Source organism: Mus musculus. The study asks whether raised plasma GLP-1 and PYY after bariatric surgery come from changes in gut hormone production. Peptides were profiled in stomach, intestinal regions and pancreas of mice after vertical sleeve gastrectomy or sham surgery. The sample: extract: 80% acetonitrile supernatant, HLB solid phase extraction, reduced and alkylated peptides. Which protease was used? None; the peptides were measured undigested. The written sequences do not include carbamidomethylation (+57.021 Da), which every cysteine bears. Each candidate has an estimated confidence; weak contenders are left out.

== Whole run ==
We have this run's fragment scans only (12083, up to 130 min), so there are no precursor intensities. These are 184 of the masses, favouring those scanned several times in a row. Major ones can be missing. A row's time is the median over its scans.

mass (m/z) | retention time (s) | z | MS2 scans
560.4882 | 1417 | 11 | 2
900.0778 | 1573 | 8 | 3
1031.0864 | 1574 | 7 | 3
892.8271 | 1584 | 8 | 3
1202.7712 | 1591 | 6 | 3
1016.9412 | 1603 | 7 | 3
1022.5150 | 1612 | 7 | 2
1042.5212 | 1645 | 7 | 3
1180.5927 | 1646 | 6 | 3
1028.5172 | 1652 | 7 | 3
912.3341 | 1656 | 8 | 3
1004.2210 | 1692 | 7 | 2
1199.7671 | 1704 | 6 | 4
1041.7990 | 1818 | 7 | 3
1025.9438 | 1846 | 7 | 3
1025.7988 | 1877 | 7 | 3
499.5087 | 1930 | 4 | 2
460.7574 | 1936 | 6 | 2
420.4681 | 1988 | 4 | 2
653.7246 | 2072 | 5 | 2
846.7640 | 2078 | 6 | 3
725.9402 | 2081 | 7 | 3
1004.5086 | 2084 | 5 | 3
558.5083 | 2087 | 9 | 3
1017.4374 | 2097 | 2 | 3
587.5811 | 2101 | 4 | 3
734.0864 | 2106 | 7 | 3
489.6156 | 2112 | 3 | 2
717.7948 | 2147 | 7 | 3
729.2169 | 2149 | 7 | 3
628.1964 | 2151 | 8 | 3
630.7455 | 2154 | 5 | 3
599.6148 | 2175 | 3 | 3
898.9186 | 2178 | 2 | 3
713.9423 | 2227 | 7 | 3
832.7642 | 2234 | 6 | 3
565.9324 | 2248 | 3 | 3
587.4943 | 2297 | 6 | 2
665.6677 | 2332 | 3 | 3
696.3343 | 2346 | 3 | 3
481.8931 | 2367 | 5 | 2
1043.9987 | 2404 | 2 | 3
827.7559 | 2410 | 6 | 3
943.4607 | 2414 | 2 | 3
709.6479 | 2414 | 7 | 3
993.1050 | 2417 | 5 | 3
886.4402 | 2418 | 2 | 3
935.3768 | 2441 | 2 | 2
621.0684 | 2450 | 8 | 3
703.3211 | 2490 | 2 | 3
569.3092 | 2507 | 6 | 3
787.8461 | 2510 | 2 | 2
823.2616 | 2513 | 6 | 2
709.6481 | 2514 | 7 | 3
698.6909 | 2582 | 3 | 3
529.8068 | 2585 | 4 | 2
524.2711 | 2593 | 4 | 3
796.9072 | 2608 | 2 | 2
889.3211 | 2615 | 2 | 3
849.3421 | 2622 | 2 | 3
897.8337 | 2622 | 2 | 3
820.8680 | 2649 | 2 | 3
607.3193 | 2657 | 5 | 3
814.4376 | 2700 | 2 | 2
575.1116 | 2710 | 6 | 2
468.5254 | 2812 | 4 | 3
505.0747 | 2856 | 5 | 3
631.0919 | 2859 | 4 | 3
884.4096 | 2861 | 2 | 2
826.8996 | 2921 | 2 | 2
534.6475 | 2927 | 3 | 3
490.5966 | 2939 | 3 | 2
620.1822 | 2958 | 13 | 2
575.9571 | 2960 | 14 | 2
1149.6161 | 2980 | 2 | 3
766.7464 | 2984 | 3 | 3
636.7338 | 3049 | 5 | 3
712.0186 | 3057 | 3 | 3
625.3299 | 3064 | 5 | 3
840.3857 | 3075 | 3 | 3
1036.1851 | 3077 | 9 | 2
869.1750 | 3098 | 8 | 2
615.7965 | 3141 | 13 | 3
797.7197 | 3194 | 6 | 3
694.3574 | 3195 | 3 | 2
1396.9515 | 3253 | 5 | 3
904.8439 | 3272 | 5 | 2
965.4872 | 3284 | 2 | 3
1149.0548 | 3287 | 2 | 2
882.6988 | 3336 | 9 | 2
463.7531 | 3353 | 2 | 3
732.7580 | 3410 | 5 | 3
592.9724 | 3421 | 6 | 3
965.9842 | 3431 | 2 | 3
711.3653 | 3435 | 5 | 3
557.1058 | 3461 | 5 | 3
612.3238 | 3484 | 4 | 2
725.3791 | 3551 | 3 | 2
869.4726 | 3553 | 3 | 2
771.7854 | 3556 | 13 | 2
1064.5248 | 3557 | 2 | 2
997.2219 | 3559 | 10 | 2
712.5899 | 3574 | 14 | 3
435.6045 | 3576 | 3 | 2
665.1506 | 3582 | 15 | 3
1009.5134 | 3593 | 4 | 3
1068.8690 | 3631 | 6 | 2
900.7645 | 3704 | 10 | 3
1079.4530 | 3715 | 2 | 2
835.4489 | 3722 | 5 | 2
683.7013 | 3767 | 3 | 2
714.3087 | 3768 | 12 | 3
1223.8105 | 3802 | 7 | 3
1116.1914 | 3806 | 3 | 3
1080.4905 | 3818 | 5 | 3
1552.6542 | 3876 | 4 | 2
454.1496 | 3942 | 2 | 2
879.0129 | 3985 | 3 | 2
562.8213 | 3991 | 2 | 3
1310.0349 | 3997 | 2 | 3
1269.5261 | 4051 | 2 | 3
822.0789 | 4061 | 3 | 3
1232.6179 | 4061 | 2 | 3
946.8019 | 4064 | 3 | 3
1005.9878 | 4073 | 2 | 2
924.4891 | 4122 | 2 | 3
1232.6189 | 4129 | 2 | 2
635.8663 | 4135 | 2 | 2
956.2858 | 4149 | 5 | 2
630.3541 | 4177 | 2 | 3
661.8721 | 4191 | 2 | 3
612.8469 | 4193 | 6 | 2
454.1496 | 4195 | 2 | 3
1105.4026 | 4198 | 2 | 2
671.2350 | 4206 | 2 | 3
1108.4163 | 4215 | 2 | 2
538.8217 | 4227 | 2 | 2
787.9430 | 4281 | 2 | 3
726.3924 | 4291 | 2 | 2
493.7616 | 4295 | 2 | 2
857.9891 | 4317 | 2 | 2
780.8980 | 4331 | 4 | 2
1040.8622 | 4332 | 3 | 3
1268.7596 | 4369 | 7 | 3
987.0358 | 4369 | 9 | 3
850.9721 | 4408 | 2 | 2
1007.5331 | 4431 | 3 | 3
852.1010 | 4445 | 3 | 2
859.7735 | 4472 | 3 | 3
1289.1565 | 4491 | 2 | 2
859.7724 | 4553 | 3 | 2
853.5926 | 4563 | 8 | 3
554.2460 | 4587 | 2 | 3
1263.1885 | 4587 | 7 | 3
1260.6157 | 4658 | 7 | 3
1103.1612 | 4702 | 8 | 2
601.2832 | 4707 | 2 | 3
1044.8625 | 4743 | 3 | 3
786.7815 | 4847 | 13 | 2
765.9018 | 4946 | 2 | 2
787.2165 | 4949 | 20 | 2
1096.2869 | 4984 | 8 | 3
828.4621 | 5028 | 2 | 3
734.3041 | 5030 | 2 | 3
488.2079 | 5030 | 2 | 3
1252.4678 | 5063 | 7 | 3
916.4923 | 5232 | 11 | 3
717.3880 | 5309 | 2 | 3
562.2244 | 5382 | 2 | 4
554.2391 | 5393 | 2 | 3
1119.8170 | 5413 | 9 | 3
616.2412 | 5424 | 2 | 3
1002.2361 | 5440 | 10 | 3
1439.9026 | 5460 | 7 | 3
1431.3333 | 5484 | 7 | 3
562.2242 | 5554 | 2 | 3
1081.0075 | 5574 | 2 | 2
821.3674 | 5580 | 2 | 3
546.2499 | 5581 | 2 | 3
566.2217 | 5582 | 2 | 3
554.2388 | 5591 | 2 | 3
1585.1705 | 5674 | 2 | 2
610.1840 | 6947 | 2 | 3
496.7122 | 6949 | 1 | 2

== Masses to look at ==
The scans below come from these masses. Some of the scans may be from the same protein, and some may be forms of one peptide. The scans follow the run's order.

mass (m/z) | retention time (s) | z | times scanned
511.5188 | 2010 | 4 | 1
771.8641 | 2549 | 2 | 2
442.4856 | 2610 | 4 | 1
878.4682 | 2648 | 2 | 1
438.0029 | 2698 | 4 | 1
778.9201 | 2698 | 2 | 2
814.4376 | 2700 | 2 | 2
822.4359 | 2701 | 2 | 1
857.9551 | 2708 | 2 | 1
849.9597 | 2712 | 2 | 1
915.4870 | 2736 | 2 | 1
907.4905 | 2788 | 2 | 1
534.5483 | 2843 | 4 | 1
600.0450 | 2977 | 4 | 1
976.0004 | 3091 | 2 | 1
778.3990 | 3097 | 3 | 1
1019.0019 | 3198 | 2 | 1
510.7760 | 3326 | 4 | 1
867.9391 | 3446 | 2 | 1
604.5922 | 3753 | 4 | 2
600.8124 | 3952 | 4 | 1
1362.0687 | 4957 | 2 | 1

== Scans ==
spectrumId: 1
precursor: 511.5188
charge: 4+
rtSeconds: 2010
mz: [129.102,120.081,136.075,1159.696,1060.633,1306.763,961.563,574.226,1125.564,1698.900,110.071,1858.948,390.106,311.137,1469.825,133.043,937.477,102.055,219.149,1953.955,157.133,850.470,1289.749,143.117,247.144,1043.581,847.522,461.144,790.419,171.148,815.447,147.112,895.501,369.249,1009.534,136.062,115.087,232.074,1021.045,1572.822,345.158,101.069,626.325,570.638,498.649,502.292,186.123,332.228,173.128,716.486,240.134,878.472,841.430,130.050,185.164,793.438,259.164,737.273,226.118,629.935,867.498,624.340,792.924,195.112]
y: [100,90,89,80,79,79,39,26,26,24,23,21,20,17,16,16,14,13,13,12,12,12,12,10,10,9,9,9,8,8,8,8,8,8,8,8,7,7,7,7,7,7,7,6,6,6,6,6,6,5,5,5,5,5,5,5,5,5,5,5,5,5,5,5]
Interpretation: IACNDYFVVNMKQKGKK 99%
Source protein: Protein S100-A10 (S100a10, P08207)
What each peak is: 147.112 y(1) | 332.228 y(3) | 716.486 y(6) | 847.522 y(7) | 961.563 y(8) | 1060.633 y(9) | 1159.696 y(10) | 1306.763 y(11) | 1469.825 y(12) | 792.924 y(13)(2+) | 1698.900 y(14) | 1858.948 y(15) | 345.158 b(3) | 574.226 b(5) | 129.102 y(1)-H2O | 1289.749 y(11)-NH3 | 841.430 y(14)-NH3(2+) | 157.133 a(2) | 186.123 KG internal | 219.149 FV-CO internal | 232.074 AC internal | 247.144 FV internal | 311.137 YF internal | 390.106 CND internal | 461.144 ACND internal | 120.081 imm. F | 133.043 imm. C(cam) | 136.075 imm. Y

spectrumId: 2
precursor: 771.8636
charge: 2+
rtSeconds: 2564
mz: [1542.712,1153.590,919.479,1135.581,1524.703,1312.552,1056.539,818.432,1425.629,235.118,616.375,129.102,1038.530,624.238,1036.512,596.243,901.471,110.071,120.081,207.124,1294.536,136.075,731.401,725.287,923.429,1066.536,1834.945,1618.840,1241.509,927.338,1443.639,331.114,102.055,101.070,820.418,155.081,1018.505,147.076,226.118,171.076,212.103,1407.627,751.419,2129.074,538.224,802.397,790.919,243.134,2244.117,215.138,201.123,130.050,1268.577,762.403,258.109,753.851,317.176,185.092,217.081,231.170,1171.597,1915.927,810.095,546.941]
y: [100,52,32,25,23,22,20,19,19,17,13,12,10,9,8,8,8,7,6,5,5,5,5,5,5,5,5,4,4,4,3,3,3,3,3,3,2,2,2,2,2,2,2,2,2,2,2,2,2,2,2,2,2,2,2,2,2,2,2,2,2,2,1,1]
Interpretation: [Gln->pyro-Glu]-QYDPHTSDGRTAIV 99%
Source protein: Pancreatic alpha-amylase 2a5 (Amy2a5, P00688)
What each peak is: 231.170 y(2) | 616.375 y(6) | 731.401 y(7) | 818.432 y(8) | 919.479 y(9) | 1056.539 y(10) | 1153.590 y(11) | 624.238 b(5) | 725.287 b(6) | 927.338 b(8) | 1241.509 b(11) | 1312.552 b(12) | 1425.629 b(13) | 901.471 y(9)-H2O | 1038.530 y(10)-H2O | 1135.581 y(11)-H2O | 1294.536 b(12)-H2O | 1407.627 b(13)-H2O | 596.243 a(5) | 1542.712 p | 207.124 PH-CO internal | 235.118 PH internal | 538.224 PHTSD internal | 101.070 imm. Q | 110.071 imm. H | 136.075 imm. Y

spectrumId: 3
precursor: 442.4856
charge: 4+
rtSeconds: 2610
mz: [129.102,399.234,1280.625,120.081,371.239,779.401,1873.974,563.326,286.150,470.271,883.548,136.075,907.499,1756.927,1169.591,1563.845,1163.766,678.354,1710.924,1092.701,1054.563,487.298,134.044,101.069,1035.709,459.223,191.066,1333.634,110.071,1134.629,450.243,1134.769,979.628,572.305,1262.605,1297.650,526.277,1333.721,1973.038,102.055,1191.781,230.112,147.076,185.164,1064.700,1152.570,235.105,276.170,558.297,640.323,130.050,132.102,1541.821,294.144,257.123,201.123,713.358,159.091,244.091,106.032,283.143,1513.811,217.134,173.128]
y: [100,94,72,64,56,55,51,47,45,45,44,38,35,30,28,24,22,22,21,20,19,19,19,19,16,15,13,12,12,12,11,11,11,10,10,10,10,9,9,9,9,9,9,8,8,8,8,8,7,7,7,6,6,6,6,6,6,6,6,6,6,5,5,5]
Interpretation: REIAQDFKTDLRFQ 99%
Source protein: Histone H3.3 (H3-3a, P84244) (or a close relative)
What each peak is: 147.076 y(1) | 294.144 y(2) | 450.243 y(3) | 563.326 y(4) | 678.354 y(5) | 779.401 y(6) | 907.499 y(7) | 1054.563 y(8) | 1169.591 y(9) | 1297.650 y(10) | 286.150 b(2) | 399.234 b(3) | 470.271 b(4) | 713.358 b(6) | 130.050 y(1)-NH3 | 1152.570 y(9)-NH3 | 1280.625 y(10)-NH3 | 640.323 y(10)-H2O(2+) | 371.239 a(3) | 244.091 QD internal | 276.170 FK internal | 101.069 imm. Q | 102.055 imm. E | 120.081 imm. F

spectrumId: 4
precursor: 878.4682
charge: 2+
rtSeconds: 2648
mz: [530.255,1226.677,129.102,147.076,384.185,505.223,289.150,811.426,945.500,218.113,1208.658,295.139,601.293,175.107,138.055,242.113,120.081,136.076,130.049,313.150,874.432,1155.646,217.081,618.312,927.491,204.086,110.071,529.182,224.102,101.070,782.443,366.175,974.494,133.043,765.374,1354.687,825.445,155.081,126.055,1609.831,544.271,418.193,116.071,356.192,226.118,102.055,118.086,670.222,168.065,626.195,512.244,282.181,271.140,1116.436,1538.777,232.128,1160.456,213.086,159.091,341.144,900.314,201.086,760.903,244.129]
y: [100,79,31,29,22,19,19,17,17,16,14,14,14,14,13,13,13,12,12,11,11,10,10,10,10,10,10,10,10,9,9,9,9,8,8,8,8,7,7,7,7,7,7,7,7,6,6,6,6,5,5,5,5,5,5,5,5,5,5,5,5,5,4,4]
Interpretation: AKTTPPSVYPLAPGSAAQ 90%
Source protein: Anti-H5N1 hemagglutinin monoclonal anitbody H5M9 heavy chain (U5LP42)
What each peak is: 147.076 y(1) | 218.113 y(2) | 289.150 y(3) | 530.255 y(6) | 601.293 y(7) | 811.426 y(9) | 974.494 y(10) | 1354.687 y(14) | 782.443 b(8) | 945.500 b(9) | 1155.646 b(11) | 1226.677 b(12) | 1609.831 b(17) | 130.049 y(1)-NH3 | 201.086 y(2)-NH3 | 271.140 y(3)-H2O | 512.244 y(6)-H2O | 1538.777 y(16)-H2O | 927.491 b(9)-H2O | 1208.658 b(12)-H2O | 760.903 b(16)-H2O(2+) | 155.081 PG internal | 224.102 PGS-H2O internal | 226.118 APG internal | 242.113 PGS internal | 282.181 PLA internal | 313.150 APGS internal | 384.185 PGSAA internal | 544.271 PPSVY internal | 101.070 imm. Q | 136.076 imm. Y

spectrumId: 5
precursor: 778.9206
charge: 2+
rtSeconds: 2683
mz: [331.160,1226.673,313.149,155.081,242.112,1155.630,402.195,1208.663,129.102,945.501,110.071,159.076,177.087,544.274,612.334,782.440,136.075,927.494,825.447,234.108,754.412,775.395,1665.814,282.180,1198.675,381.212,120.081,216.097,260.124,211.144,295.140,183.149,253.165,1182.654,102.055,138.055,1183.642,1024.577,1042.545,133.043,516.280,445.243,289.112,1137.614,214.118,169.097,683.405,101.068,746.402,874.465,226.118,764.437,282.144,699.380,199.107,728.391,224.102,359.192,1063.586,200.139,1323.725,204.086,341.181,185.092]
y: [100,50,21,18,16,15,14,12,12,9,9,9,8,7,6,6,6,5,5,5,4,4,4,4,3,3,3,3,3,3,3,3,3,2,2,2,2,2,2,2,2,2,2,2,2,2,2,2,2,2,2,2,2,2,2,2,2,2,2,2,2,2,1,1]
Relative to scan 4, the neutral mass is about 199.10 Da lighter. Shared peaks include that scan's b(8), b(9), b(11) and b(12). Moved by the same mass: that scan's y(6) to 331.160 (y(4) here), y(7) to 402.195 (y(5) here), y(9) to 612.334 (y(7) here), y(10) to 775.395 (y(8) here).
Interpretation: AKTTPPSVYPLAPGSA 99%
Source protein: Anti-H5N1 hemagglutinin monoclonal anitbody H5M9 heavy chain (U5LP42)
What each peak is: 177.087 y(2) | 234.108 y(3) | 331.160 y(4) | 402.195 y(5) | 612.334 y(7) | 775.395 y(8) | 874.465 y(9) | 200.139 b(2) | 782.440 b(8) | 945.501 b(9) | 1042.545 b(10) | 1155.630 b(11) | 1226.673 b(12) | 1323.725 b(13) | 159.076 y(2)-H2O | 216.097 y(3)-H2O | 313.149 y(4)-H2O | 927.494 b(9)-H2O | 1208.663 b(12)-H2O | 1198.675 a(12) | 155.081 PG internal | 169.097 AP internal | 183.149 PL-CO internal | 185.092 PS internal | 199.107 TP internal | 211.144 PL internal | 224.102 PGS-H2O internal | 226.118 APG internal | 242.112 PGS internal | 282.144 PPS internal | 282.180 PLA internal | 381.212 PPSV internal | 445.243 YPLA internal | 544.274 PPSVY internal | 136.075 imm. Y

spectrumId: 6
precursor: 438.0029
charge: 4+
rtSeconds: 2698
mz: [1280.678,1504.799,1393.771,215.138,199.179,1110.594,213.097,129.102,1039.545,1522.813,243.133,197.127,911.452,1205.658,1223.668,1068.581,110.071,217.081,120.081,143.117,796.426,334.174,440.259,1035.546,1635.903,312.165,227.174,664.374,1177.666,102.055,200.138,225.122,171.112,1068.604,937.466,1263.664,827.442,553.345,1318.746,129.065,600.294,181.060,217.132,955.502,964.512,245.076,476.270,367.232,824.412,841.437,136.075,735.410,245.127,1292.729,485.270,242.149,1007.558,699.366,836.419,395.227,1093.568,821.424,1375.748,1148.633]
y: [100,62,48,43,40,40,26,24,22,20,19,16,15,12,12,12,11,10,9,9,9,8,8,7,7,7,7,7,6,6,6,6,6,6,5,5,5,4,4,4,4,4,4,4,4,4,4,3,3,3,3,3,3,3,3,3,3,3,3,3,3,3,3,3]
Interpretation: LIEIGLAKDDQLKVHG 99%
Source protein: Eukaryotic translation initiation factor 1 (Eif1, P48024)
What each peak is: 213.097 y(2) | 312.165 y(3) | 440.259 y(4) | 553.345 y(5) | 796.426 y(7) | 911.452 y(8) | 1039.545 y(9) | 1223.668 y(11) | 1280.678 y(12) | 1393.771 y(13) | 1522.813 y(14) | 1635.903 y(15) | 227.174 b(2) | 1068.581 b(10) | 664.374 y(6)-NH3 | 1205.658 y(11)-H2O | 1263.664 y(12)-NH3 | 1504.799 y(14)-H2O | 199.179 a(2) | 143.117 IG-CO internal | 171.112 IG internal | 200.138 AK internal | 215.138 IE-CO internal | 225.122 IE-H2O internal | 242.149 QL internal | 243.133 IE internal | 485.270 DQLK internal | 102.055 imm. E | 110.071 imm. H

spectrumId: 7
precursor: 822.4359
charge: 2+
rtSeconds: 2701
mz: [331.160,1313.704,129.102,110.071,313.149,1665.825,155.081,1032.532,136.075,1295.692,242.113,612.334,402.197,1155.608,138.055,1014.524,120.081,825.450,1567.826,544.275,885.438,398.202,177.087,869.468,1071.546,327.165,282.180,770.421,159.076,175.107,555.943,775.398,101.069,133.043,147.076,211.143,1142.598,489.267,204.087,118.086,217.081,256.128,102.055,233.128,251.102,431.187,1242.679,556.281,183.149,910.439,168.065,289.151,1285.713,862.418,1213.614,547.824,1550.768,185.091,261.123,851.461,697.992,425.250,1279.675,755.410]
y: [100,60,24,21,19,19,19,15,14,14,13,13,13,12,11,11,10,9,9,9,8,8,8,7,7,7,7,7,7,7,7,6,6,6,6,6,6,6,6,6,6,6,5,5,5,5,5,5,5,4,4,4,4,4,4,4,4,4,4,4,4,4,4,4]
Compared with scan 5, this peptide measures about 87.03 Da heavier. The peaks in common include scan 5's y(2), y(4), y(5), y(7) and y(8). Shifted by that mass: that scan's b(8) to 869.468 (b(9) here), b(9) to 1032.532 (b(10) here), b(11) to 1242.679 (b(12) here), b(12) to 1313.704 (b(13) here).
Interpretation: SAKTTPPSVYPLAPGSA 90%
Source protein: Anti-H5N1 hemagglutinin monoclonal anitbody H5M9 heavy chain (U5LP42)
What each peak is: 177.087 y(2) | 331.160 y(4) | 402.197 y(5) | 612.334 y(7) | 775.398 y(8) | 1155.608 y(12) | 159.076 b(2) | 489.267 b(5) | 869.468 b(9) | 1032.532 b(10) | 1242.679 b(12) | 1313.704 b(13) | 313.149 y(4)-H2O | 851.461 b(9)-H2O | 1014.524 b(10)-H2O | 1295.692 b(13)-H2O | 1285.713 a(13) | 155.081 PG internal | 183.149 PL-CO internal | 185.091 PS internal | 211.143 PL internal | 233.128 YP-CO internal | 242.113 PGS internal | 261.123 YP internal | 282.180 PLA internal | 544.275 PPSVY internal | 136.075 imm. Y

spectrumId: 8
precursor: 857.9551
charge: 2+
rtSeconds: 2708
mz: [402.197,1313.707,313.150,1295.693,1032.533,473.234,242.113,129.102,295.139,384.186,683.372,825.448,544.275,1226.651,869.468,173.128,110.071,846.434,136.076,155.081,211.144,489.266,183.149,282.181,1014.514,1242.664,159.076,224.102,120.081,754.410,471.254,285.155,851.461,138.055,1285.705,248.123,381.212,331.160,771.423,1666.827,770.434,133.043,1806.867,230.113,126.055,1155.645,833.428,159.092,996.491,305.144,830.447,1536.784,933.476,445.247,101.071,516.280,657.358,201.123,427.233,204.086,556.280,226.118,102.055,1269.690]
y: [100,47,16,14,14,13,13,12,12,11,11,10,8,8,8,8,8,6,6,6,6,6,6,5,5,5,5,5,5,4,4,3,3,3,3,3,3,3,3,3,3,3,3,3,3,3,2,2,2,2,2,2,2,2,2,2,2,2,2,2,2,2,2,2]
Compared with scan 7, the neutral mass is about 71.04 Da heavier. Recurring here: that scan's b(2), b(5), b(9), b(10), b(12) and b(13). Moved by the same mass: scan 7's y(2) to 248.123 (y(3) here), y(4) to 402.197 (y(5) here), y(5) to 473.234 (y(6) here), y(8) to 846.434 (y(9) here).
Interpretation: SAKTTPPSVYPLAPGSAA 99%
Source protein: Anti-H5N1 hemagglutinin monoclonal anitbody H5M9 heavy chain (U5LP42)
What each peak is: 248.123 y(3) | 305.144 y(4) | 402.197 y(5) | 473.234 y(6) | 846.434 y(9) | 159.076 b(2) | 489.266 b(5) | 683.372 b(7) | 869.468 b(9) | 1032.533 b(10) | 1242.664 b(12) | 1313.707 b(13) | 657.358 b(13)(2+) | 230.113 y(3)-H2O | 384.186 y(5)-H2O | 471.254 b(5)-H2O | 851.461 b(9)-H2O | 1014.514 b(10)-H2O | 1295.693 b(13)-H2O | 1285.705 a(13) | 155.081 PG internal | 183.149 PL-CO internal | 211.144 PL internal | 224.102 PGS-H2O internal | 226.118 APG internal | 242.113 PGS internal | 282.181 PLA internal | 313.150 APGS internal | 381.212 PPSV internal | 544.275 PPSVY internal | 136.076 imm. Y

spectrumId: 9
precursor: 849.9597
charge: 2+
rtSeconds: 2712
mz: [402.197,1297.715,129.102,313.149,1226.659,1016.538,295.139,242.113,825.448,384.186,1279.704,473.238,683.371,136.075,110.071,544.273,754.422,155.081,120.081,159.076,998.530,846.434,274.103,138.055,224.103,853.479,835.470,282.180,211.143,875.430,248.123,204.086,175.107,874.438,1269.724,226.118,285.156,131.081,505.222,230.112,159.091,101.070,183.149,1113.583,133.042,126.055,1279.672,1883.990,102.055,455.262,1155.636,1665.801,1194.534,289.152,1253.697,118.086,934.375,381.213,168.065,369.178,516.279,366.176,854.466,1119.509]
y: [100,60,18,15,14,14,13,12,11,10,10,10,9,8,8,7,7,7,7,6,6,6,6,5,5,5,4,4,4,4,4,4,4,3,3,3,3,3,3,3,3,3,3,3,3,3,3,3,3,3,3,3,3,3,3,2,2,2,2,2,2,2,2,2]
Interpretation: AAKTTPPSVYPLAPGSAA 90%
Source protein: a variant or close relative of Anti-H5N1 hemagglutinin monoclonal anitbody H5M9 heavy chain (U5LP42)
What each peak is: 248.123 y(3) | 402.197 y(5) | 473.238 y(6) | 683.371 y(8) | 846.434 y(9) | 853.479 b(9) | 1016.538 b(10) | 1113.583 b(11) | 1226.659 b(12) | 1297.715 b(13) | 230.112 y(3)-H2O | 384.186 y(5)-H2O | 455.262 b(5)-H2O | 835.470 b(9)-H2O | 998.530 b(10)-H2O | 1279.704 b(13)-H2O | 1269.724 a(13) | 131.081 SA-CO internal | 155.081 PG internal | 159.076 SA internal | 183.149 PL-CO internal | 211.143 PL internal | 224.103 PGS-H2O internal | 226.118 APG internal | 242.113 PGS internal | 282.180 PLA internal | 313.149 APGS internal | 381.213 PPSV internal | 544.273 PPSVY internal | 136.075 imm. Y

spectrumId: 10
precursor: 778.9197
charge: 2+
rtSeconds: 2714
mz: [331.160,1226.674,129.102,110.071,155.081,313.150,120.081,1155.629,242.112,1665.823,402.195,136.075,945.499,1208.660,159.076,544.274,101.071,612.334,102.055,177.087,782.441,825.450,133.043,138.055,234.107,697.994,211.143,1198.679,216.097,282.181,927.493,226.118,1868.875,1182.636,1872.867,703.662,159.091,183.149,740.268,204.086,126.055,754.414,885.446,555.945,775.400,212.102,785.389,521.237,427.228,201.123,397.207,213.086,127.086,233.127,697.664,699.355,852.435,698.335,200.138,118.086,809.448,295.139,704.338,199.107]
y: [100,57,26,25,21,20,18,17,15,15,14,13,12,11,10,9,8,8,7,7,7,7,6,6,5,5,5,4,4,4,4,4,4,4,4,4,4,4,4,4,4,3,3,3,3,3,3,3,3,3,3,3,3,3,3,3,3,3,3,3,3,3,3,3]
Same precursor as scan 5. The peaks in common include that scan's b(11), b(12), y(2), y(3), y(4), y(5), y(7) and y(8).
Interpretation: AKTTPPSVYPLAPGSA 90%
Source protein: Anti-H5N1 hemagglutinin monoclonal anitbody H5M9 heavy chain (U5LP42)
What each peak is: 177.087 y(2) | 234.107 y(3) | 331.160 y(4) | 402.195 y(5) | 612.334 y(7) | 775.400 y(8) | 200.138 b(2) | 782.441 b(8) | 945.499 b(9) | 1155.629 b(11) | 1226.674 b(12) | 159.076 y(2)-H2O | 216.097 y(3)-H2O | 313.150 y(4)-H2O | 927.493 b(9)-H2O | 1208.660 b(12)-H2O | 1198.679 a(12) | 127.086 PG-CO internal | 155.081 PG internal | 183.149 PL-CO internal | 199.107 TP internal | 211.143 PL internal | 226.118 APG internal | 242.112 PGS internal | 282.181 PLA internal | 397.207 TTPP internal | 544.274 PPSVY internal | 136.075 imm. Y

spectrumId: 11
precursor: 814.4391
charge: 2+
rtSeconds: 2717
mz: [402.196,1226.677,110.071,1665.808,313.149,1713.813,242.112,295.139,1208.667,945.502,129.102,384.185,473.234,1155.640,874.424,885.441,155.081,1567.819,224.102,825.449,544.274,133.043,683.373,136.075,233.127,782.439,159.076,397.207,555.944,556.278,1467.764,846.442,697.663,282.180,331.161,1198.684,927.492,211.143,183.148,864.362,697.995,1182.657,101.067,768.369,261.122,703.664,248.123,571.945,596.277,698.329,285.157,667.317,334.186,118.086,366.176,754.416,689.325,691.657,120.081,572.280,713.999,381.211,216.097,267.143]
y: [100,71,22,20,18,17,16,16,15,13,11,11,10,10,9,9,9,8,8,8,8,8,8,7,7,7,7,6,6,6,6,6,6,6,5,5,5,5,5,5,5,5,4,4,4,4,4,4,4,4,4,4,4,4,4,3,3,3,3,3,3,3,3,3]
Against scan 5, this peptide measures about 71.04 Da heavier. The peaks in common include scan 5's b(8), b(9), b(11) and b(12). Moved by the same mass: that scan's y(2) to 248.123 (y(3) here), y(4) to 402.196 (y(5) here), y(5) to 473.234 (y(6) here), y(8) to 846.442 (y(9) here).
Interpretation: AKTTPPSVYPLAPGSAA 90%
Source protein: Anti-H5N1 hemagglutinin monoclonal anitbody H5M9 heavy chain (U5LP42)
What each peak is: 248.123 y(3) | 402.196 y(5) | 473.234 y(6) | 846.442 y(9) | 683.373 b(7) | 782.439 b(8) | 945.502 b(9) | 1155.640 b(11) | 1226.677 b(12) | 1467.764 b(15) | 384.185 y(5)-H2O | 927.492 b(9)-H2O | 1208.667 b(12)-H2O | 1198.684 a(12) | 155.081 PG internal | 159.076 SA internal | 183.148 PL-CO internal | 211.143 PL internal | 216.097 GSA internal | 224.102 PGS-H2O internal | 233.127 YP-CO internal | 242.112 PGS internal | 261.122 YP internal | 282.180 PLA internal | 313.149 APGS internal | 381.211 PPSV internal | 397.207 TTPP internal | 544.274 PPSVY internal | 136.075 imm. Y

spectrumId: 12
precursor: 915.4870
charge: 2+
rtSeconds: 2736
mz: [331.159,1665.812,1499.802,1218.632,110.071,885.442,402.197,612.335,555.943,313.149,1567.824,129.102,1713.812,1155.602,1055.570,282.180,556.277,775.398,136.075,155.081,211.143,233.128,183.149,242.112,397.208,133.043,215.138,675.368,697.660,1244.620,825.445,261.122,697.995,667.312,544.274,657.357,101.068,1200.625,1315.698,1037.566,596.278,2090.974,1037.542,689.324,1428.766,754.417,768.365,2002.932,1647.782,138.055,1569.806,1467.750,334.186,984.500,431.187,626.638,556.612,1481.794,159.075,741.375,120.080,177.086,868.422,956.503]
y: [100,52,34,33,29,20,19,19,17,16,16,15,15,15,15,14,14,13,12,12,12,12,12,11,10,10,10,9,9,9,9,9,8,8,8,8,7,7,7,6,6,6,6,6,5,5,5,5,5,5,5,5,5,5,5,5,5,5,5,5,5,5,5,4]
Against scan 7, this peptide measures about 186.10 Da heavier. Recurring here: that scan's y(2), y(4), y(5), y(7), y(8) and y(12). Shifted by that mass: scan 7's b(5) to 675.368 (b(7) here), b(9) to 1055.570 (b(11) here), b(10) to 1218.632 (b(12) here), b(12) to 1428.766 (b(14) here), b(13) to 1499.802 (b(15) here).
Interpretation: VSSAKTTPPSVYPLAPGSA 90%
Source protein: Anti-H5N1 hemagglutinin monoclonal anitbody H5M9 heavy chain (U5LP42)
What each peak is: 177.086 y(2) | 331.159 y(4) | 402.197 y(5) | 612.335 y(7) | 775.398 y(8) | 1155.602 y(12) | 675.368 b(7) | 956.503 b(10) | 1055.570 b(11) | 1218.632 b(12) | 1315.698 b(13) | 1428.766 b(14) | 1499.802 b(15) | 159.075 y(2)-H2O | 313.149 y(4)-H2O | 657.357 b(7)-H2O | 754.417 b(8)-H2O | 1037.566 b(11)-H2O | 1200.625 b(12)-H2O | 1481.794 b(15)-H2O | 155.081 PG internal | 183.149 PL-CO internal | 211.143 PL internal | 233.128 YP-CO internal | 242.112 PGS internal | 261.122 YP internal | 282.180 PLA internal | 397.208 TTPP internal | 544.274 PPSVY internal | 136.075 imm. Y

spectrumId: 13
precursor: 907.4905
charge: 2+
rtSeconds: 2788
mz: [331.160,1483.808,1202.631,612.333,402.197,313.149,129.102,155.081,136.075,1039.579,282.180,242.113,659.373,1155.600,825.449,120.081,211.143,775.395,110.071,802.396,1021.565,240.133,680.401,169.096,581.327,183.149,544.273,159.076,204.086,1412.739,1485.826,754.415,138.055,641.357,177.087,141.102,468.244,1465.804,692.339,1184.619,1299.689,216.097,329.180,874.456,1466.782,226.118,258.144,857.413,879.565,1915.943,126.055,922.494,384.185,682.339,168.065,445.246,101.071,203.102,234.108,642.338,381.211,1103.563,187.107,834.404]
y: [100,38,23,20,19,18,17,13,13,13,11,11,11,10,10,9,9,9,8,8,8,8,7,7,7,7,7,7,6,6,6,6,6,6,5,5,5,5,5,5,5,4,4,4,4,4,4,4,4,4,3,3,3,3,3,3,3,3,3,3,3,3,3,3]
Relative to scan 5, the neutral mass is about 257.14 Da heavier. Shared peaks include scan 5's y(2), y(3), y(4), y(5), y(7), y(8) and y(9). Moved by the same mass: that scan's b(8) to 1039.579 (b(11) here), b(9) to 1202.631 (b(12) here), b(10) to 1299.689 (b(13) here), b(12) to 1483.808 (b(15) here).
Interpretation: VSAAKTTPPSVYPLAPGSA 99%
Source protein: a variant or close relative of Anti-H5N1 hemagglutinin monoclonal anitbody H5M9 heavy chain (U5LP42)
What each peak is: 177.087 y(2) | 234.108 y(3) | 331.160 y(4) | 402.197 y(5) | 612.333 y(7) | 775.395 y(8) | 874.456 y(9) | 1155.600 y(12) | 187.107 b(2) | 258.144 b(3) | 329.180 b(4) | 659.373 b(7) | 1039.579 b(11) | 1202.631 b(12) | 1299.689 b(13) | 1483.808 b(15) | 159.076 y(2)-H2O | 216.097 y(3)-H2O | 313.149 y(4)-H2O | 384.185 y(5)-H2O | 169.096 b(2)-H2O | 240.133 b(3)-H2O | 641.357 b(7)-H2O | 642.338 b(7)-NH3 | 922.494 b(10)-H2O | 1021.565 b(11)-H2O | 1184.619 b(12)-H2O | 1465.804 b(15)-H2O | 1466.782 b(15)-NH3 | 155.081 PG internal | 183.149 PL-CO internal | 203.102 TT internal | 211.143 PL internal | 226.118 APG internal | 242.113 PGS internal | 282.180 PLA internal | 381.211 PPSV internal | 445.246 YPLA internal | 544.273 PPSVY internal | 136.075 imm. Y

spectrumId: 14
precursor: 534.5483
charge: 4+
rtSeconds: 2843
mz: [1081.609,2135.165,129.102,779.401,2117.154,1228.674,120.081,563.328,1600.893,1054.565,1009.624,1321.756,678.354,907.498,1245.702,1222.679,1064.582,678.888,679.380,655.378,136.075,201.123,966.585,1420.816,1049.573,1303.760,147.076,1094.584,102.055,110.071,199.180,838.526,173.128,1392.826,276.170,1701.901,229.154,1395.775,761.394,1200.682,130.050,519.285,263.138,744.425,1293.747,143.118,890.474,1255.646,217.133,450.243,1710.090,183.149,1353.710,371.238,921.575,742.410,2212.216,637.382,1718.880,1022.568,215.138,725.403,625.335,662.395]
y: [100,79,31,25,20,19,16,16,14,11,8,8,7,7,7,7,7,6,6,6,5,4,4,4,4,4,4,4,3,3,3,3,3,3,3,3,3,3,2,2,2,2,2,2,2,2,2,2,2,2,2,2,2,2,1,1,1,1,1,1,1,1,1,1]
Compared with scan 3, the neutral mass is about 368.25 Da heavier. Shared peaks include scan 3's y(1), y(3), y(4), y(5), y(6), y(7) and y(8). Moved by the same mass: scan 3's b(4) to 838.526 (b(7) here), b(6) to 1081.609 (b(9) here).
Interpretation: RLVREIAQDFKTDLRFQ 99%
Source protein: Histone H3.3 (H3-3a, P84244) (or a close relative)
What each peak is: 147.076 y(1) | 450.243 y(3) | 563.328 y(4) | 678.354 y(5) | 779.401 y(6) | 907.498 y(7) | 1054.565 y(8) | 838.526 b(7) | 966.585 b(8) | 1081.609 b(9) | 1228.674 b(10) | 678.888 b(11)(2+) | 130.050 y(1)-NH3 | 761.394 y(6)-H2O | 890.474 y(7)-NH3 | 637.382 b(5)-NH3 | 1064.582 b(9)-NH3 | 1200.682 a(10) | 2135.165 p | 276.170 FK internal | 102.055 imm. E | 120.081 imm. F

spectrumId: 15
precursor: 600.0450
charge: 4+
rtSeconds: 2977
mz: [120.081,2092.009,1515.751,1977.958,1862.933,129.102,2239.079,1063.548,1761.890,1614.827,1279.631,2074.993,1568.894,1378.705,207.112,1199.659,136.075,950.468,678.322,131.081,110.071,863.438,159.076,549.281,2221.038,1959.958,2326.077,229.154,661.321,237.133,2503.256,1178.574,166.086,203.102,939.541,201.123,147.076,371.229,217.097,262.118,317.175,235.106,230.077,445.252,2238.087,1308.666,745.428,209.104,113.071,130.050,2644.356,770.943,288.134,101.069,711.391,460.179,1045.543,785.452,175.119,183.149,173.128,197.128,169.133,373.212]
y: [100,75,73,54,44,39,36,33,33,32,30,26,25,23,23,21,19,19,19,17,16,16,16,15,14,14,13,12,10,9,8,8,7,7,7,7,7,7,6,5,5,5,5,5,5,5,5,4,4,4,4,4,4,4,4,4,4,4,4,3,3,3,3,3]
Interpretation: ASFNDTFVHVTDLSGKETICR 99%
Source protein: Small ribosomal subunit protein uS11 (Rps14, P62264)
What each peak is: 175.119 y(1) | 549.281 y(4) | 678.322 y(5) | 863.438 y(7) | 950.468 y(8) | 1063.548 y(9) | 1178.574 y(10) | 1279.631 y(11) | 1378.705 y(12) | 1515.751 y(13) | 1614.827 y(14) | 1761.890 y(15) | 1862.933 y(16) | 1977.958 y(17) | 2092.009 y(18) | 2239.079 y(19) | 2326.077 y(20) | 159.076 b(2) | 1045.543 y(9)-H2O | 1959.958 y(17)-H2O | 2074.993 y(18)-NH3 | 2221.038 y(19)-H2O | 288.134 b(3)-H2O | 131.081 a(2) | 173.128 VT-CO internal | 201.123 VT internal | 207.112 SF-CO internal | 217.097 SF-H2O internal | 230.077 ND internal | 235.106 SF internal | 237.133 VH internal | 262.118 FN internal | 110.071 imm. H | 120.081 imm. F

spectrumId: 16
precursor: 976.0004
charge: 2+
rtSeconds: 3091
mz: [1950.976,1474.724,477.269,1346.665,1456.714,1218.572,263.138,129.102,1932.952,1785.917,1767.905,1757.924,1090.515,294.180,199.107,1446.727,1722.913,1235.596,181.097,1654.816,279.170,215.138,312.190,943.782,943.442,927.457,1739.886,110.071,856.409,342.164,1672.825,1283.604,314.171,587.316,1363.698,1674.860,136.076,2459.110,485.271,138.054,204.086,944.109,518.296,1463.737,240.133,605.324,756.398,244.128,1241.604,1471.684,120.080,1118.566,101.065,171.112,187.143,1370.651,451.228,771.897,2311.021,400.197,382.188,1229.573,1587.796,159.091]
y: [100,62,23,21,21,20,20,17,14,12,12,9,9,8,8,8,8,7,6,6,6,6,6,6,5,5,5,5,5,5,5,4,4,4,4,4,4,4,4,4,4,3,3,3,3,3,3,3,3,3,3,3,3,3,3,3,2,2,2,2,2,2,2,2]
Interpretation: [Acetyl]-ADIQTERAYQKQPTIF 99%
Source protein: Small ribosomal subunit protein uS17 (Rps11, P62281)
What each peak is: 279.170 y(2) | 477.269 y(4) | 605.324 y(5) | 1722.913 y(14) | 342.164 b(3) | 856.409 b(7) | 927.457 b(8) | 1090.515 b(9) | 1218.572 b(10) | 1346.665 b(11) | 1474.724 b(12) | 1672.825 b(14) | 1785.917 b(15) | 587.316 y(5)-H2O | 1363.698 y(11)-NH3 | 1456.714 b(12)-H2O | 1654.816 b(14)-H2O | 1767.905 b(15)-H2O | 314.171 a(3) | 1446.727 a(12) | 1757.924 a(15) | 1950.976 p | 171.112 PT-CO internal | 181.097 PT-H2O internal | 187.143 TI-CO internal | 199.107 PT internal | 215.138 TI internal | 294.180 PTI-H2O internal | 312.190 PTI internal | 120.080 imm. F | 136.076 imm. Y

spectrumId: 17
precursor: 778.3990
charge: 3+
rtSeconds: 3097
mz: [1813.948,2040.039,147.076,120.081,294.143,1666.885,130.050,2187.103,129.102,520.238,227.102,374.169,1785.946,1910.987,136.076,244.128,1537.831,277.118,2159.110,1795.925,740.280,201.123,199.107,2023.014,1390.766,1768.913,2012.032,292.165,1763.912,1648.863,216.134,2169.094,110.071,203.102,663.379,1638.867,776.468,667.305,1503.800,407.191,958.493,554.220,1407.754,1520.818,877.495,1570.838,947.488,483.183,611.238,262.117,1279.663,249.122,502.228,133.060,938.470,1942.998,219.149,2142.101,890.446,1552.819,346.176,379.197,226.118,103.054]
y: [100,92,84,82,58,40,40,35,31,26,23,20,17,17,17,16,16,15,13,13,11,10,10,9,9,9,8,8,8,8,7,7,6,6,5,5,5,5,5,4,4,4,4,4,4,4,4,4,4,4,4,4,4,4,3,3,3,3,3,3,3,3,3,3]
Interpretation: SGVYKKLTGKDVNFEFPEFQ 99%
Source protein: Small ribosomal subunit protein eS7 (Rps7, P62082)
What each peak is: 147.076 y(1) | 294.143 y(2) | 520.238 y(4) | 667.305 y(5) | 244.128 b(3) | 407.191 b(4) | 663.379 b(6) | 776.468 b(7) | 1390.766 b(13) | 1537.831 b(14) | 1666.885 b(15) | 1813.948 b(16) | 1910.987 b(17) | 2040.039 b(18) | 2187.103 b(19) | 130.050 y(1)-NH3 | 277.118 y(2)-NH3 | 502.228 y(4)-H2O | 226.118 b(3)-H2O | 1520.818 b(14)-NH3 | 1648.863 b(15)-H2O | 1795.925 b(16)-H2O | 947.488 b(17)-NH3(2+) | 2023.014 b(18)-NH3 | 2169.094 b(19)-H2O | 216.134 a(3) | 379.197 a(4) | 1785.946 a(16) | 2012.032 a(18) | 2159.110 a(19) | 199.107 PE-CO internal | 227.102 PE internal | 262.117 NF internal | 292.165 YK internal | 374.169 EFP internal | 120.081 imm. F | 136.076 imm. Y

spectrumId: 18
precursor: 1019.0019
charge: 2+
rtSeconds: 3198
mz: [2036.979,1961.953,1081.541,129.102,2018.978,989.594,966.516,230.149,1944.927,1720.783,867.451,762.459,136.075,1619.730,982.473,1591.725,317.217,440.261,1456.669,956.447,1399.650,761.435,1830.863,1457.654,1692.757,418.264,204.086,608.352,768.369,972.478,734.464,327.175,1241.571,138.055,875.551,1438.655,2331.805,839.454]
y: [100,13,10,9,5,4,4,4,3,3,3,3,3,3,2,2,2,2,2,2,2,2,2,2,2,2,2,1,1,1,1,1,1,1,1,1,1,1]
Interpretation: [Acetyl]-AGRLPACVVDCGTGYTKLG 99%
Source protein: Actin-related protein 3 (Actr3, Q99JY9)
What each peak is: 317.217 y(3) | 418.264 y(4) | 956.447 y(9) | 327.175 b(3) | 440.261 b(4) | 608.352 b(6) | 768.369 b(7) | 867.451 b(8) | 966.516 b(9) | 1081.541 b(10) | 1241.571 b(11) | 1399.650 b(13) | 1456.669 b(14) | 1619.730 b(15) | 1720.783 b(16) | 1961.953 b(18) | 1438.655 b(14)-H2O | 1830.863 b(17)-H2O | 1944.927 b(18)-NH3 | 972.478 b(18)-H2O(2+) | 839.454 a(8) | 1591.725 a(15) | 2036.979 p | 136.075 imm. Y

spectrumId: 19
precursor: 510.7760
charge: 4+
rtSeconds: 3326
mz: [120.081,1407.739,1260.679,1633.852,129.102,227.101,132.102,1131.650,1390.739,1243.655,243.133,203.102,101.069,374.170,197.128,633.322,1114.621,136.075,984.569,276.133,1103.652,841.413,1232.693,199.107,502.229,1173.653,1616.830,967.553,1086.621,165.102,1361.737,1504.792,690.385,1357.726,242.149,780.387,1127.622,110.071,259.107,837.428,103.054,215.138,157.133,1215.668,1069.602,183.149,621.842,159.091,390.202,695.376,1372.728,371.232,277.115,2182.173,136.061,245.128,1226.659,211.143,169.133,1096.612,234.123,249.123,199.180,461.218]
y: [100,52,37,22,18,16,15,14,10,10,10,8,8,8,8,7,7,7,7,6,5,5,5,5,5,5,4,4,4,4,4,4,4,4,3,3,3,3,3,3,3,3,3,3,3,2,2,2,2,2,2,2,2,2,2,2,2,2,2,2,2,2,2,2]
Interpretation: KKLTGKDVNFEFPEFQL 99%
Source protein: Small ribosomal subunit protein eS7 (Rps7, P62082)
What each peak is: 132.102 y(1) | 633.322 y(5) | 780.387 y(6) | 129.102 b(2)(2+) | 984.569 b(9) | 1131.650 b(10) | 1260.679 b(11) | 1407.739 b(12) | 1504.792 b(13) | 1633.852 b(14) | 242.149 y(2)-H2O | 243.133 y(2)-NH3 | 390.202 y(3)-NH3 | 967.553 b(9)-NH3 | 1114.621 b(10)-NH3 | 1243.655 b(11)-NH3 | 621.842 b(11)-H2O(2+) | 1390.739 b(12)-NH3 | 695.376 b(12)-H2O(2+) | 1616.830 b(14)-NH3 | 1103.652 a(10) | 1232.693 a(11) | 197.128 LT-H2O internal | 199.107 PE-CO internal | 215.138 LT internal | 227.101 PE internal | 245.128 FP internal | 249.123 FE-CO internal | 259.107 FE-H2O internal | 276.133 FQ internal | 277.115 FE internal | 374.170 EFP internal | 502.229 PEFQ internal | 101.069 imm. Q | 120.081 imm. F

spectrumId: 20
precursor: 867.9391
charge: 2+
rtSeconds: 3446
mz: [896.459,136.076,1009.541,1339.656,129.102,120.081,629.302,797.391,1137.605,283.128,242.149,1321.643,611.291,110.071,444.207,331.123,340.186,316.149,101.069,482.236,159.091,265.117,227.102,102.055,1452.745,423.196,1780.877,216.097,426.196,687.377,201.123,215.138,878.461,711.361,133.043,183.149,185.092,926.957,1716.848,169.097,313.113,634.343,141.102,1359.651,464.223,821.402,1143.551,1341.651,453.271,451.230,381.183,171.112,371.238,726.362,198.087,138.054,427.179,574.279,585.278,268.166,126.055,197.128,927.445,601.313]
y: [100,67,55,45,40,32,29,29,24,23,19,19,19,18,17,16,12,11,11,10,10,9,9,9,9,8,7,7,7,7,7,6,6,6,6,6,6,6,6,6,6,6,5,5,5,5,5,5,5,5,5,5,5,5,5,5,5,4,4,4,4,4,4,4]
Interpretation: SGVHTFPAVLQSDLYT 99%
Source protein: Anti-H5N1 hemagglutinin monoclonal anitbody H5M9 heavy chain (U5LP42) (or a close relative)
What each peak is: 283.128 y(2) | 381.183 b(4) | 482.236 b(5) | 629.302 b(6) | 726.362 b(7) | 797.391 b(8) | 896.459 b(9) | 1009.541 b(10) | 1137.605 b(11) | 1339.656 b(13) | 1452.745 b(14) | 102.055 y(1)-H2O | 265.117 y(2)-H2O | 821.402 y(7)-H2O | 464.223 b(5)-H2O | 611.291 b(6)-H2O | 878.461 b(9)-H2O | 1321.643 b(13)-H2O | 141.102 PA-CO internal | 169.097 PA internal | 171.112 AV internal | 198.087 QS-H2O internal | 216.097 QS internal | 242.149 LQ internal | 268.166 PAV internal | 313.113 QSD-H2O internal | 316.149 SDL internal | 331.123 QSD internal | 444.207 LQSD internal | 110.071 imm. H | 120.081 imm. F | 136.076 imm. Y

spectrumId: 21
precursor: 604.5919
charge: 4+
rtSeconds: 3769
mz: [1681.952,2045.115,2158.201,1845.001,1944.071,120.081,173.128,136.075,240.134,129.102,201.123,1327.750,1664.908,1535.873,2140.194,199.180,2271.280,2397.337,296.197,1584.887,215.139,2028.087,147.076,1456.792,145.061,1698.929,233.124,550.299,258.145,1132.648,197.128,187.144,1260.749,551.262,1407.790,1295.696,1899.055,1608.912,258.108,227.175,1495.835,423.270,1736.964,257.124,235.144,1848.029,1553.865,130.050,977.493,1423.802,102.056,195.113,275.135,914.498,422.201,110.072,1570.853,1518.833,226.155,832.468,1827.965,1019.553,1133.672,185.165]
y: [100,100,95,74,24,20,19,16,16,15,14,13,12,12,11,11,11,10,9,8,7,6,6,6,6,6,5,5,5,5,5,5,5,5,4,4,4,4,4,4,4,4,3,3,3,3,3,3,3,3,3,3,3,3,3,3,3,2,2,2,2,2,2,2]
Interpretation: GSIITVYPKEIRTFFIKFQQ 99%
Source protein: Epididymis-specific alpha-mannosidase (Man2b2, O54782)
What each peak is: 147.076 y(1) | 275.135 y(2) | 422.201 y(3) | 550.299 y(4) | 1327.750 y(10) | 1456.792 y(11) | 1584.887 y(12) | 1681.952 y(13) | 1845.001 y(14) | 1944.071 y(15) | 2045.115 y(16) | 2158.201 y(17) | 2271.280 y(18) | 145.061 b(2) | 258.145 b(3) | 130.050 y(1)-NH3 | 257.124 y(2)-H2O | 258.108 y(2)-NH3 | 1664.908 y(13)-NH3 | 832.468 y(13)-H2O(2+) | 1827.965 y(14)-NH3 | 914.498 y(14)-NH3(2+) | 2028.087 y(16)-NH3 | 2140.194 y(17)-H2O | 240.134 b(3)-H2O | 1848.029 b(16)-H2O | 173.128 SI-CO internal | 187.144 IT-CO internal | 197.128 IT-H2O internal | 199.180 II-CO internal | 201.123 SI internal | 215.139 IT internal | 226.155 PK internal | 227.175 II internal | 102.056 imm. E | 120.081 imm. F | 136.075 imm. Y

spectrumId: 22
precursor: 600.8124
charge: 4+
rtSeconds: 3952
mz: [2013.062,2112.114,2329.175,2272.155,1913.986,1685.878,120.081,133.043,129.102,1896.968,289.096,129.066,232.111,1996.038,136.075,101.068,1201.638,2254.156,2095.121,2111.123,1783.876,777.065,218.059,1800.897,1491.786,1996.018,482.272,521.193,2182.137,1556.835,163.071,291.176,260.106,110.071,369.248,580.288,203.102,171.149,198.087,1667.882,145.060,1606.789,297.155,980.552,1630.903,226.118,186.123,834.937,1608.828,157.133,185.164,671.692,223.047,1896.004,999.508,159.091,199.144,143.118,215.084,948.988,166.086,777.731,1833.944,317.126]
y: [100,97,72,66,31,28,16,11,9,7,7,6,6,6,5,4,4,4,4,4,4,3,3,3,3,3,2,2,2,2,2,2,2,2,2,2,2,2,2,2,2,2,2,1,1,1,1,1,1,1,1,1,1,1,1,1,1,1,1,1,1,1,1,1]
Interpretation: AGCVVLDEAFRRYRNLLFGSG 90%
Source protein: Beta-hexosaminidase subunit alpha (Hexa, P29416)
What each peak is: 163.071 y(2) | 1556.835 y(13) | 1685.878 y(14) | 1800.897 y(15) | 1913.986 y(16) | 2013.062 y(17) | 671.692 y(17)(3+) | 2112.114 y(18) | 2272.155 y(19) | 2329.175 y(20) | 777.065 y(20)(3+) | 129.066 b(2) | 289.096 b(3) | 145.060 y(2)-H2O | 1667.882 y(14)-H2O | 834.937 y(14)-NH3(2+) | 1783.876 y(15)-NH3 | 1896.968 y(16)-NH3 | 948.988 y(16)-NH3(2+) | 1996.038 y(17)-NH3 | 2095.121 y(18)-NH3 | 2254.156 y(19)-H2O | 171.149 VV-CO internal | 199.144 VV internal | 218.059 GC internal | 232.111 CV-CO internal | 260.106 CV internal | 317.126 GCV internal | 120.081 imm. F | 133.043 imm. C(cam) | 136.075 imm. Y

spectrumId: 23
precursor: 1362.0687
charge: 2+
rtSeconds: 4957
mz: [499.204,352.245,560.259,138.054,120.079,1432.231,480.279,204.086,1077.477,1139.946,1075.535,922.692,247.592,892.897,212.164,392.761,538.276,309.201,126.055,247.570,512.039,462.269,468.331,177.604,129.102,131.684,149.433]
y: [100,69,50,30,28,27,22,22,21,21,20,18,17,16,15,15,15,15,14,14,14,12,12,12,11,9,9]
Interpretation: unassigned

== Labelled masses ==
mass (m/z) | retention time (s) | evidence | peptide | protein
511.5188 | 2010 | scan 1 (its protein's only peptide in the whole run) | IACNDYFVVNMKQKGKK | S100a10 (rests on one peptide)
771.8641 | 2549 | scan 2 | [Gln->pyro-Glu]-QYDPHTSDGRTAIV | Amy2a5
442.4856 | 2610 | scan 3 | REIAQDFKTDLRFQ | H3-3a (or a close relative)
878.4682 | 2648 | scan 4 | AKTTPPSVYPLAPGSAAQ | Anti-H5N1 hemagglutinin monoclonal anitbody H5M9 heavy chain (U5LP42)
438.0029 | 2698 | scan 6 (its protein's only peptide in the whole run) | LIEIGLAKDDQLKVHG | Eif1 (rests on one peptide)
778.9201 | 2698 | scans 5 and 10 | AKTTPPSVYPLAPGSA | Anti-H5N1 hemagglutinin monoclonal anitbody H5M9 heavy chain (U5LP42)
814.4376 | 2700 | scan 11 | AKTTPPSVYPLAPGSAA | Anti-H5N1 hemagglutinin monoclonal anitbody H5M9 heavy chain (U5LP42)
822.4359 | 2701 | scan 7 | SAKTTPPSVYPLAPGSA | Anti-H5N1 hemagglutinin monoclonal anitbody H5M9 heavy chain (U5LP42)
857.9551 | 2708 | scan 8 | SAKTTPPSVYPLAPGSAA | Anti-H5N1 hemagglutinin monoclonal anitbody H5M9 heavy chain (U5LP42)
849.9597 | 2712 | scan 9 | AAKTTPPSVYPLAPGSAA | a variant or close relative of Anti-H5N1 hemagglutinin monoclonal anitbody H5M9 heavy chain (U5LP42)
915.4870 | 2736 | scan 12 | VSSAKTTPPSVYPLAPGSA | Anti-H5N1 hemagglutinin monoclonal anitbody H5M9 heavy chain (U5LP42)
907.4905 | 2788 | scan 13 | VSAAKTTPPSVYPLAPGSA | a variant or close relative of Anti-H5N1 hemagglutinin monoclonal anitbody H5M9 heavy chain (U5LP42)
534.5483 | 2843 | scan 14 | RLVREIAQDFKTDLRFQ | H3-3a (or a close relative)
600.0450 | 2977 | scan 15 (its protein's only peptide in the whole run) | ASFNDTFVHVTDLSGKETICR | Rps14 (rests on one peptide)
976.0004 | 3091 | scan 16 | [Acetyl]-ADIQTERAYQKQPTIF | Rps11
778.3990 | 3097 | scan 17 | SGVYKKLTGKDVNFEFPEFQ | Rps7
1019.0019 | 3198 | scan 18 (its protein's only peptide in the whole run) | [Acetyl]-AGRLPACVVDCGTGYTKLG | Actr3 (rests on one peptide)
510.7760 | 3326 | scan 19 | KKLTGKDVNFEFPEFQL | Rps7
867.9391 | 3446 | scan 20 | SGVHTFPAVLQSDLYT | Anti-H5N1 hemagglutinin monoclonal anitbody H5M9 heavy chain (U5LP42) (or a close relative)
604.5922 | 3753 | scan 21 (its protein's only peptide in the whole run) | GSIITVYPKEIRTFFIKFQQ | Man2b2 (rests on one peptide)
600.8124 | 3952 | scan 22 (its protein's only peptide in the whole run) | AGCVVLDEAFRRYRNLLFGSG | Hexa (rests on one peptide)
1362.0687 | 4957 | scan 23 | no label | -

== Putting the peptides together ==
- Scans 3 and 14: 2 peptides of Histone H3.3 (H3-3a, P84244). These scans cover residues 70-86 of its 136 residues. Each could also come from a close relative.
- Scans 4, 5, 7, 8, 9, 10, 11, 12, 13 and 20: 9 peptides of Anti-H5N1 hemagglutinin monoclonal anitbody H5M9 heavy chain (U5LP42) or of its close relatives.
- Scans 17 and 19: 2 peptides of Small ribosomal subunit protein eS7 (Rps7, P62082). These scans cover residues 174-194 of its 194 residues.